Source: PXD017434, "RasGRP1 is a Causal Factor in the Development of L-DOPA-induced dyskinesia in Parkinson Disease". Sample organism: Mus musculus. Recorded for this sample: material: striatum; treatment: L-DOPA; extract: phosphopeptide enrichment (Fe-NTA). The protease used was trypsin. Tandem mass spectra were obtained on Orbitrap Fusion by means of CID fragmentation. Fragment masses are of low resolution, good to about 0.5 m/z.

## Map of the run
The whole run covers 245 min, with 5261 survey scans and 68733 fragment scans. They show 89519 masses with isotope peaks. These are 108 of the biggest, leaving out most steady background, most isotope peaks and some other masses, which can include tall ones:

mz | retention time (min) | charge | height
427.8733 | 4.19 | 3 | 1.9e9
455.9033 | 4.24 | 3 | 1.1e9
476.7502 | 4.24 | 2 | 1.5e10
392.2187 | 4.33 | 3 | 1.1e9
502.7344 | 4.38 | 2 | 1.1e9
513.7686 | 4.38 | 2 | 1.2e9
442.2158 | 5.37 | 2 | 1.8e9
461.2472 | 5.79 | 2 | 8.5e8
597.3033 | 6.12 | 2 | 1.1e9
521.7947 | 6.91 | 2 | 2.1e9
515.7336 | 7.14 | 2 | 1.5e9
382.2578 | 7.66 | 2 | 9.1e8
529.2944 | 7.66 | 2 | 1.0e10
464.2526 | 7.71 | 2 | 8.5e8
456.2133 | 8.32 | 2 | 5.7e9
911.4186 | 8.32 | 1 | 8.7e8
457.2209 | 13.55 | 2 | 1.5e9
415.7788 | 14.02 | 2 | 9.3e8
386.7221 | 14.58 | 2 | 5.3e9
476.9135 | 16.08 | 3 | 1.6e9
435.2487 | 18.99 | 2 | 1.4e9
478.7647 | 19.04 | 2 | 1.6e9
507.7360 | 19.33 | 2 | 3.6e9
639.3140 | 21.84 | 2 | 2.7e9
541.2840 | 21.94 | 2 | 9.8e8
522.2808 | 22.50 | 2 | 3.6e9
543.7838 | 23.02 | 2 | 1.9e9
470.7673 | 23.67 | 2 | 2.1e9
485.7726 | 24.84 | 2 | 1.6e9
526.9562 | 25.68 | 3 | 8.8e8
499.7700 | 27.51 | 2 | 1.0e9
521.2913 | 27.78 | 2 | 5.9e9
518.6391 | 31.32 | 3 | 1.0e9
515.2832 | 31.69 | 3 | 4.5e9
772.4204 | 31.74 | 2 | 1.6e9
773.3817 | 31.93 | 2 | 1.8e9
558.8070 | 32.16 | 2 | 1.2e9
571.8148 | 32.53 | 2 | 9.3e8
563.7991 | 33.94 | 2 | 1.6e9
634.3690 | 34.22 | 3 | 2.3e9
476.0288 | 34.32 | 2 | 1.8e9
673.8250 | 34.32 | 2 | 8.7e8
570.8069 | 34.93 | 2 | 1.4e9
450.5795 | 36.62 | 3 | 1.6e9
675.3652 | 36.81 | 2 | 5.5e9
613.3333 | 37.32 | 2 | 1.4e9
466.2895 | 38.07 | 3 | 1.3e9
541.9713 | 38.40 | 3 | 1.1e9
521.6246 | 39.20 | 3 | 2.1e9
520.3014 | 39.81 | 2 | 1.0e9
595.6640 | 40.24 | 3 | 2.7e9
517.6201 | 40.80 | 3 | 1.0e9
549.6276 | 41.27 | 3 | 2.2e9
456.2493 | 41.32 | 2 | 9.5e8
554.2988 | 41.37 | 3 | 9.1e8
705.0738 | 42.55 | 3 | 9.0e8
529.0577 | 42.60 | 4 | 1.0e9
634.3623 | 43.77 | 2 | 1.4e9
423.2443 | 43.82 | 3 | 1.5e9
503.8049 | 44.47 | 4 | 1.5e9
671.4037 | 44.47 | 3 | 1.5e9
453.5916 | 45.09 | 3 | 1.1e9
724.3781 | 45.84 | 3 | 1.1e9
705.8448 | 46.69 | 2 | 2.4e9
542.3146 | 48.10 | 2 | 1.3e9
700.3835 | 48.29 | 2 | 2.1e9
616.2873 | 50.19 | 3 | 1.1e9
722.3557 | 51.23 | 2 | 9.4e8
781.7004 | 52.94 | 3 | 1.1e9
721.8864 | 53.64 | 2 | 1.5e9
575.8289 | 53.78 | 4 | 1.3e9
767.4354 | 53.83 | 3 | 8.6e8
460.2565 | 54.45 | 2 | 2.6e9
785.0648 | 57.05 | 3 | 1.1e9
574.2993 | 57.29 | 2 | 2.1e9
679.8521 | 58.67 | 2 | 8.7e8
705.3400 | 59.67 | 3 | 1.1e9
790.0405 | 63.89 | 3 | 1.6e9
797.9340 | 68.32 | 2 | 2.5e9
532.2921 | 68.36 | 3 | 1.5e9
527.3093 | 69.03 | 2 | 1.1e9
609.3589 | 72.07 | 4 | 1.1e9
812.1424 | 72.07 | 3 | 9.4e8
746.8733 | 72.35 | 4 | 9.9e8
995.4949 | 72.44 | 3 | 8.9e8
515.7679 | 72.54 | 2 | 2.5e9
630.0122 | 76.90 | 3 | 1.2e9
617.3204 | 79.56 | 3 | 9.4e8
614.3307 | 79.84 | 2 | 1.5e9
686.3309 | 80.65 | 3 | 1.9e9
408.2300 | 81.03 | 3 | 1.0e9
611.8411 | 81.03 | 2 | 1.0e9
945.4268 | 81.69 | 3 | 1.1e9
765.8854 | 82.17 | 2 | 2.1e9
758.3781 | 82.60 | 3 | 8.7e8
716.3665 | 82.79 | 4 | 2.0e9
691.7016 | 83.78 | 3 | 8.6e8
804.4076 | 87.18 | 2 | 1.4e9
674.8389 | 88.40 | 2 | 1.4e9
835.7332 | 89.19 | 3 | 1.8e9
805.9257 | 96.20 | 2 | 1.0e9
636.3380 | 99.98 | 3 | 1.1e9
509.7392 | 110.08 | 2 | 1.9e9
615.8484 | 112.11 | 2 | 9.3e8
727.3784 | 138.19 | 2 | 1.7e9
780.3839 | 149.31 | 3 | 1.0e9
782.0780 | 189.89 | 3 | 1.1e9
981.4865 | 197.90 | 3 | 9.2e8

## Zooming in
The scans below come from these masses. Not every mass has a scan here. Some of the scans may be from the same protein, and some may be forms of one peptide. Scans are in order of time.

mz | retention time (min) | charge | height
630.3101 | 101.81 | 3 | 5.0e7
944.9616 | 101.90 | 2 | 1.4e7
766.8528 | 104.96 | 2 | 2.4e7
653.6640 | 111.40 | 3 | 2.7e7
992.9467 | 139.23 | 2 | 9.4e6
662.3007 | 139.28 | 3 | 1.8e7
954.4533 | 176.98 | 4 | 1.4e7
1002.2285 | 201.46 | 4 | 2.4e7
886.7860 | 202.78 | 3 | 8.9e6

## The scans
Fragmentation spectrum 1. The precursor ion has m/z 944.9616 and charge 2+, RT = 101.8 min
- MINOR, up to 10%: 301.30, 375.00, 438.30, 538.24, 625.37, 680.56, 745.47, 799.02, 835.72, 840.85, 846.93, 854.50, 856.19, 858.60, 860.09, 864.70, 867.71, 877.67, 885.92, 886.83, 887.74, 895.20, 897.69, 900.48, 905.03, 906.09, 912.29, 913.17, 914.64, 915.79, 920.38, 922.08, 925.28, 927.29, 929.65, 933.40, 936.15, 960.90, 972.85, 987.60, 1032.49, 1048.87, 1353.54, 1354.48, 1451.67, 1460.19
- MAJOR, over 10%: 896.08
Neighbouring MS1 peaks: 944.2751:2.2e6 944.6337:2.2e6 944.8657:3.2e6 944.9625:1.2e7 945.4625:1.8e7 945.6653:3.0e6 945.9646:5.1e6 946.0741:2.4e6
Annotation: y12+ at 1451.67, b2+ +(tmt)-AH at 438.30, y12-H3PO4+ at 1353.54, b6-H2O+ at 925.28, p-H3PO4++ at 896.08, p-H2O++ at 936.15
Sequence: (tmt)-AHPLS(ph)QSFSSYSIR
ID confidence: 0.35
Could also be: (tmt)-AHPLSQSFS(ph)SYSIR (confidence 0.35); (tmt)-AHPLSQS(ph)FSSYSIR (confidence 0.15); other (confidence 0.15)
The peaks do not settle the modification site.
Protein: Tumor protein D52-like 2 (Tpd52l2, A2AUD5)

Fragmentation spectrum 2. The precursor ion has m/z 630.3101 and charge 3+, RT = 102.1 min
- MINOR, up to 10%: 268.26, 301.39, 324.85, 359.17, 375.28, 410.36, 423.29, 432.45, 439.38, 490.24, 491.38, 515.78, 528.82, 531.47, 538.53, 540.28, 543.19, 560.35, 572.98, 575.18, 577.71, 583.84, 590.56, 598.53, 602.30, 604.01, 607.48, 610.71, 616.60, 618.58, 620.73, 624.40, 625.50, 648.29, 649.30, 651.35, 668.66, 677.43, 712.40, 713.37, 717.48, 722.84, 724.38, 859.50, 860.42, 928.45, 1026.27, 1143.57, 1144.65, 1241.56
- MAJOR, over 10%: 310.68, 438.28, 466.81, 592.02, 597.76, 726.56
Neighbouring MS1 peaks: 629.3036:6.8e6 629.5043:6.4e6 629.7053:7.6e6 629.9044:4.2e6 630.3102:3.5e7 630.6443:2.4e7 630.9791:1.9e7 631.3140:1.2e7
Annotation: y6+ at 712.40, y7+ +F at 859.50, y10+ +SQS(ph) at 1241.56, y12++ +PL at 726.56, b2+ +(tmt)-AH at 438.28, b4+ +PL at 648.29, b4++ at 324.85, b6++ +SQ at 432.45, y8-H3PO4+ at 928.45, y10-H3PO4+ at 1143.57, y12-H3PO4++ at 677.43, b7-H3PO4++ at 466.81, b8-H3PO4++ at 540.28, a2+ at 410.36, p-H3PO4+++ at 597.76, b2+ isotope at 439.38, b4+ isotope at 649.30, y6+ isotope at 713.37, y7+ isotope at 860.42
Sequence: (tmt)-AHPLSQS(ph)FSSYSIR
ID confidence: 0.80
Could also be: (tmt)-AHPLS(ph)QSFSSYSIR (confidence 0.20)
The peaks do not settle the modification site.
Protein: Tumor protein D52-like 2 (Tpd52l2, A2AUD5)

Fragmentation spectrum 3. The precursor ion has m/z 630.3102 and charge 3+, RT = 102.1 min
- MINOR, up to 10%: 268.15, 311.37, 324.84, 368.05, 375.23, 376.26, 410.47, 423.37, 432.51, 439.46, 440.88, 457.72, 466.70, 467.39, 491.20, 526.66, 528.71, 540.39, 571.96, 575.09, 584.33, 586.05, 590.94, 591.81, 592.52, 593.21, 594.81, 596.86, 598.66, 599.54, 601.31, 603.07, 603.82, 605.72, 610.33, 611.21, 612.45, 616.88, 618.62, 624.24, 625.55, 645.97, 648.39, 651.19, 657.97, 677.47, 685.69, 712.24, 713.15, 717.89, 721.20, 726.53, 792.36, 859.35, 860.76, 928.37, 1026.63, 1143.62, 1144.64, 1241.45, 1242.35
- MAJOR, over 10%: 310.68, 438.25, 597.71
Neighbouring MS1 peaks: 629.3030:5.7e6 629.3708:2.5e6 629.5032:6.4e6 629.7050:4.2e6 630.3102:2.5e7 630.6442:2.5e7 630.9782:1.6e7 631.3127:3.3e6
Annotation: y3+ +SIR at 375.23, y6+ +SSY at 712.24, y7+ +F at 859.35, y10+ +SQS(ph) at 1241.45, y12++ +PL at 726.53, b2+ +(tmt)-AH at 438.25, b4+ +PL at 648.39, b4++ at 324.84, b6++ +SQ at 432.51, y8-H3PO4+ at 928.37, y9-H3PO4++ at 528.71, y10-H3PO4+ at 1143.62, y12-H3PO4++ at 677.47, b7-H3PO4++ at 466.70, b8-H3PO4++ at 540.39, p-H3PO4+++ at 597.71, y6+ isotope at 713.15, y10-H3PO4+ isotope at 1144.64, y10+ isotope at 1242.35
Sequence: (tmt)-AHPLSQS(ph)FSSYSIR
ID confidence: 0.95
Protein: Tumor protein D52-like 2 (Tpd52l2, A2AUD5)

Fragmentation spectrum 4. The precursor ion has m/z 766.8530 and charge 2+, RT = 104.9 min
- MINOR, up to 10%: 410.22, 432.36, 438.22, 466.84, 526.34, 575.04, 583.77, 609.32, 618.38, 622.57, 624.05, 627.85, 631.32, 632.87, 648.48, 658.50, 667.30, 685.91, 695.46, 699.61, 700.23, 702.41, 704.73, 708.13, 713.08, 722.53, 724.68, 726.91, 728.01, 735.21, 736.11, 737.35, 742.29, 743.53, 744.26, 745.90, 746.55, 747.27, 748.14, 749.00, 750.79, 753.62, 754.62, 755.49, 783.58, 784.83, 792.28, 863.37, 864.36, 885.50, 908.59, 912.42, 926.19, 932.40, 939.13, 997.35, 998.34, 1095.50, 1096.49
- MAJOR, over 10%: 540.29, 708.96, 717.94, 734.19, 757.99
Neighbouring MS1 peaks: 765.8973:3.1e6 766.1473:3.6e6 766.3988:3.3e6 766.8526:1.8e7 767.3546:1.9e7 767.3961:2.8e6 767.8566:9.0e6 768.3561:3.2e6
Annotation: y9+ at 1095.50, b2+ +(tmt)-AH at 438.22, b4+ +PL at 648.48, b6+ +SQ at 863.37, y6-H3PO4+ at 700.23, y9-H3PO4+ at 997.35, b7-H3PO4+ at 932.40, b8-H3PO4++ at 540.29, b10-H2O++ at 667.30, p-H3PO4++ at 717.94, p-H2O++ at 757.99, b6+ isotope at 864.36, y9+ isotope at 1096.49
Sequence: (tmt)-AHPLSQS(ph)FSSY
ID confidence: 0.95
Protein: Tumor protein D52-like 2 (Tpd52l2, A2AUD5)

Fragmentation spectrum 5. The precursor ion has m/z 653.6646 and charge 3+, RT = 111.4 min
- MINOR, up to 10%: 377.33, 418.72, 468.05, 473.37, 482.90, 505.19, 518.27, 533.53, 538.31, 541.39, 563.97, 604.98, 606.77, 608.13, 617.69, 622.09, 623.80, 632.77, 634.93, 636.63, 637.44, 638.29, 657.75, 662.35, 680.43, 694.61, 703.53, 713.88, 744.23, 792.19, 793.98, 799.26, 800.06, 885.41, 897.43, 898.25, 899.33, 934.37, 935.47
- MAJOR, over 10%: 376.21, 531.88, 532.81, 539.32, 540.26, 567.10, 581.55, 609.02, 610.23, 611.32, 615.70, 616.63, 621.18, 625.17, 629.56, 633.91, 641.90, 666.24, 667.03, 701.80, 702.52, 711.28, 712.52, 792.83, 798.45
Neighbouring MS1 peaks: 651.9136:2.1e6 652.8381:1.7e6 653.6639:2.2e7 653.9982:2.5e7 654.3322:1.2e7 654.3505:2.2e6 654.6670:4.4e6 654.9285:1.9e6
Annotation: y1+ +K(tmt) at 376.21, y2+ +Y at 539.32, y3+ +A at 610.23, y4+ +T at 711.28, y5+ +S at 798.45, y6+ +V at 897.43, b5+ at 934.37, b6++ +Q at 531.88, b7++ +V at 581.55, b8++ +S at 625.17, b11++ +TAY at 792.83, b6-H3PO4++ at 482.90, b8-H2O++ at 615.70, b9-H2O++ at 666.24, b10-H2O++ at 701.80, p-H3PO4+++ at 621.18, y1+ isotope at 377.33, y2+ isotope at 540.26, y5+ isotope at 799.26, y6+ isotope at 898.25
Sequence: (tmt)-S(ph)WHDVQVSTAYK(tmt)
ID confidence: 0.99
Protein: a variant or close relative of Tumor protein D52-like 2 (Tpd52l2, A2AUD5)

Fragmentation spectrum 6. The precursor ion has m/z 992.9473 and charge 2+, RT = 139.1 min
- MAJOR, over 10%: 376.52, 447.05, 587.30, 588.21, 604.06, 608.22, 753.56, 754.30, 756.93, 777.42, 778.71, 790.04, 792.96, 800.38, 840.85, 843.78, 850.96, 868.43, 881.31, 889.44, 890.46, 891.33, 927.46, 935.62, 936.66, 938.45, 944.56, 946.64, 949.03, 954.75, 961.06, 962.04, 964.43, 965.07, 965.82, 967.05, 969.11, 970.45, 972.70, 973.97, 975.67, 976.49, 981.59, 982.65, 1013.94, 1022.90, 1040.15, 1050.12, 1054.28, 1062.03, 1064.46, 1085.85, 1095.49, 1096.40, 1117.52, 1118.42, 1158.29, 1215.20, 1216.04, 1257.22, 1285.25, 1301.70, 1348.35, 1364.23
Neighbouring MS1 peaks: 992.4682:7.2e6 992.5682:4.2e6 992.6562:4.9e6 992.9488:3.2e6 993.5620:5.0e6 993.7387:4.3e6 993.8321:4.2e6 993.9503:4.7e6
Annotation: y3+ +PNK(tmt) at 587.30, y4+ +S(ph) at 754.30, y5+ +N at 868.43, y6+ +L at 981.59, y7+ +N at 1095.49, b4+ at 447.05, b7+ +SQD at 777.42, b10+ +INL at 1117.52, y3+ isotope at 588.21, y6+ isotope at 982.65, y7+ isotope at 1096.40, b10+ isotope at 1118.42
Sequence: (ac)-MDSASQDINLNS(ph)PNK(tmt)
ID confidence: 0.99
Protein: Tumor protein D52-like 2 (Tpd52l2, A2AUD5)

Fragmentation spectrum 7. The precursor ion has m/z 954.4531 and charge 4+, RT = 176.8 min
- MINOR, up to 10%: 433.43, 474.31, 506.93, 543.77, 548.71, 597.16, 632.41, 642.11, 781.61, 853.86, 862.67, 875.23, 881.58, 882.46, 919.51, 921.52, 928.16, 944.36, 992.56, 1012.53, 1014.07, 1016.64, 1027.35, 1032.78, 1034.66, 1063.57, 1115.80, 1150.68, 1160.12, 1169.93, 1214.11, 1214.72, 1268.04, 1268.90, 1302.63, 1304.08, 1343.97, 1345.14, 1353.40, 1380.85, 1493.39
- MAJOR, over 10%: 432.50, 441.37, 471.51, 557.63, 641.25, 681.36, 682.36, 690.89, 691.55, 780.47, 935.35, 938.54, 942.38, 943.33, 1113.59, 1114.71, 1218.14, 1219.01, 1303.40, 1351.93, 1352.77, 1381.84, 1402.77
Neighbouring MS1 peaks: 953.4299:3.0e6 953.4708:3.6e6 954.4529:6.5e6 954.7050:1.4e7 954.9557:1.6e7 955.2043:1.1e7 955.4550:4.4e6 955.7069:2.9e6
Annotation: y8+ at 942.38, y22++ at 1218.14, y23++ +V at 1268.04, y24++ +A at 1303.40, y25++ +P at 1351.93, b5+ at 681.36, b6+ +V at 780.47, b7+ +T at 881.58, b7++ at 441.37, b8+ +M at 1012.53, b9+ +T at 1113.59, b9++ at 557.63, b12+ +PAV at 1380.85, b12++ at 690.89, y25-H3PO4++ at 1302.63, b21-H3PO4++ at 1150.68, b6+ isotope at 781.61, b9+ isotope at 1114.71
Sequence: (tmt)-GPSPLVTMTPAVPAVT(ph)PVDEESSDGEPDQEAVQR
ID confidence: 0.50
Could also be: (tmt)-GPSPLVTMTPAVPAVTPVDEESS(ph)DGEPDQEAVQR (confidence 0.20); (tmt)-GPSPLVTMTPAVPAVTPVDEES(ph)SDGEPDQEAVQR (confidence 0.20)
The peaks do not settle the modification site.
Protein: Serine/threonine-protein kinase SIK3 (Sik3, Q6P4S6)

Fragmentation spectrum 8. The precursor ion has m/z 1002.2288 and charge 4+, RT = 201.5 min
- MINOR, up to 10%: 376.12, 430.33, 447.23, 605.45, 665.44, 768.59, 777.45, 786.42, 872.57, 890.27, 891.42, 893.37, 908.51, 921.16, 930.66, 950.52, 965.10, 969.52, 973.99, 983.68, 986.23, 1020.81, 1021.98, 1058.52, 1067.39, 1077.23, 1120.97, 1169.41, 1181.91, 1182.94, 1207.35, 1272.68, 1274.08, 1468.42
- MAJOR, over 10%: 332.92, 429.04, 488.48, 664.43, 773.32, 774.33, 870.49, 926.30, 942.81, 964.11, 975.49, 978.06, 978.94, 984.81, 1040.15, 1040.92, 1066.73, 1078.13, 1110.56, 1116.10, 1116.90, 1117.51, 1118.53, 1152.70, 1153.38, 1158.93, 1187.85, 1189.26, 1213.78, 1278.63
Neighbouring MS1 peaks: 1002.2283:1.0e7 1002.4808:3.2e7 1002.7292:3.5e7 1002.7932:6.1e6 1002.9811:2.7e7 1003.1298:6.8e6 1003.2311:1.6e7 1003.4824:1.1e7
Compared with scan 6, the neutral mass is about 2021.01 Da heavier. The peaks in common include that scan's b4+, b7+ and b10+.
Annotation: y6+ at 664.43, y6++ at 332.92, y9+ +PVD at 975.49, y9++ at 488.48, y17++ at 942.81, y19++ +GV at 1020.81, y22+++ +PNK(tmt) at 870.49, y24+++ +NS(ph) at 964.11, y27+++ +INL at 1077.23, b3+ +(ac)-MDS at 376.12, b4+ +A at 447.23, b7+ +SQD at 777.45, b8+ +I at 890.27, b10+ +NL at 1117.51, y23-H3PO4+++ at 893.37, b4-H2O+ at 429.04, b9-H2O+ at 986.23, p-H3PO4++++ at 978.06, y6+ isotope at 665.44, b8+ isotope at 891.42
Sequence: (ac)-MDSASQDINLNS(ph)PNK(tmt)GVLSDFMTDVPVDPGVVHR
ID confidence: 0.80
Could also be: (ac)-MDSASQDINLNSPNK(tmt)GVLS(ph)DFMTDVPVDPGVVHR (confidence 0.05); other (confidence 0.15)
The peaks do not settle the modification site.
Protein: Tumor protein D52-like 2 (Tpd52l2, A2AUD5)

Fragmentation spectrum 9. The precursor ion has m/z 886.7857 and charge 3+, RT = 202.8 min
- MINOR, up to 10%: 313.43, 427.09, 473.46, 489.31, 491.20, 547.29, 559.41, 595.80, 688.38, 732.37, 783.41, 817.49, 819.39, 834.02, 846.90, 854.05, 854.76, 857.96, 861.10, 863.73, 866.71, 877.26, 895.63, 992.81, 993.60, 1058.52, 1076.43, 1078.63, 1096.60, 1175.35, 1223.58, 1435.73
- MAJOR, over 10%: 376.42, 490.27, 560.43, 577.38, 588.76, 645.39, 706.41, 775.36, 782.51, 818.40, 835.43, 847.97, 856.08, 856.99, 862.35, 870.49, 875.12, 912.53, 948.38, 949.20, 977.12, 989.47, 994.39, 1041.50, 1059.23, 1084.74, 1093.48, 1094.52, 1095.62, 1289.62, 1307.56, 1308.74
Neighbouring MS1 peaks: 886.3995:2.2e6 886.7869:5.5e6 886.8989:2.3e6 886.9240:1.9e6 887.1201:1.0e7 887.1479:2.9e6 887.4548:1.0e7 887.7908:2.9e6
Annotation: y2+ +NK(tmt) at 490.27, y3+ +S at 577.38, y4+ +E at 706.41, y5+ +E at 835.43, y6+ +L at 948.38, y7+ +F at 1095.62, y8+ +Q at 1223.58, b8+ at 994.39, b9+ +V at 1093.48, b9++ at 547.29, b11+ +TL at 1307.56, b12+ +Q at 1435.73, b13++ +Q at 782.51, b14++ +F at 856.08, b15++ +L at 912.53, b16++ +E at 977.12, b17++ +E at 1041.50, y3-H2O+ at 559.41, y4-H2O+ at 688.38, y5-H2O+ at 817.49, y5-NH3+ at 818.40, y7-NH3+ at 1078.63, y17-H2O++ at 1058.52, b7-H2O+ at 877.26, b10-H2O++ at 588.76, b11-H2O+ at 1289.62, b11-H2O++ at 645.39, b14-H2O++ at 846.90, b15-H3PO4++ at 863.73, b17-H3PO4++ at 992.81, y2+ isotope at 491.20, y5-NH3+ isotope at 819.39, b9+ isotope at 1094.52, b11+ isotope at 1308.74
Sequence: (tmt)-AGS(ph)PGSEVVTLQQFLEESNK(tmt)
ID confidence: 0.90
Could also be: (tmt)-AGSPGS(ph)EVVTLQQFLEESNK(tmt) (confidence 0.10)
The peaks do not settle the modification site.
Protein: Girdin (Ccdc88a, Q5SNZ0)

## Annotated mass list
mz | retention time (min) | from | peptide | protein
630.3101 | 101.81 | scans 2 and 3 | (tmt)-AHPLSQS(ph)FSSYSIR | Tpd52l2
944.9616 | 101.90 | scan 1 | (tmt)-AHPLS(ph)QSFSSYSIR (site uncertain) | Tpd52l2
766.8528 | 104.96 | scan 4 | (tmt)-AHPLSQS(ph)FSSY | Tpd52l2
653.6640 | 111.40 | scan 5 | (tmt)-S(ph)WHDVQVSTAYK(tmt) | a variant or close relative of Tpd52l2
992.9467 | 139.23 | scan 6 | (ac)-MDSASQDINLNS(ph)PNK(tmt) | Tpd52l2
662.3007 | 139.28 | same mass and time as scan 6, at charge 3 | (ac)-MDSASQDINLNS(ph)PNK(tmt) | Tpd52l2
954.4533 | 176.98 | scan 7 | (tmt)-GPSPLVTMTPAVPAVT(ph)PVDEESSDGEPDQEAVQR (site uncertain) | Sik3
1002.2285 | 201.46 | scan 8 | (ac)-MDSASQDINLNS(ph)PNK(tmt)GVLSDFMTDVPVDPGVVHR (site uncertain) | Tpd52l2
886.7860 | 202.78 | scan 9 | (tmt)-AGS(ph)PGSEVVTLQQFLEESNK(tmt) (site uncertain) | Ccdc88a

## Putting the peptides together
- Scans 1, 2, 3, 4, 5, 6 and 8: 5 peptides of Tumor protein D52-like 2 (Tpd52l2, A2AUD5) or of its close relatives.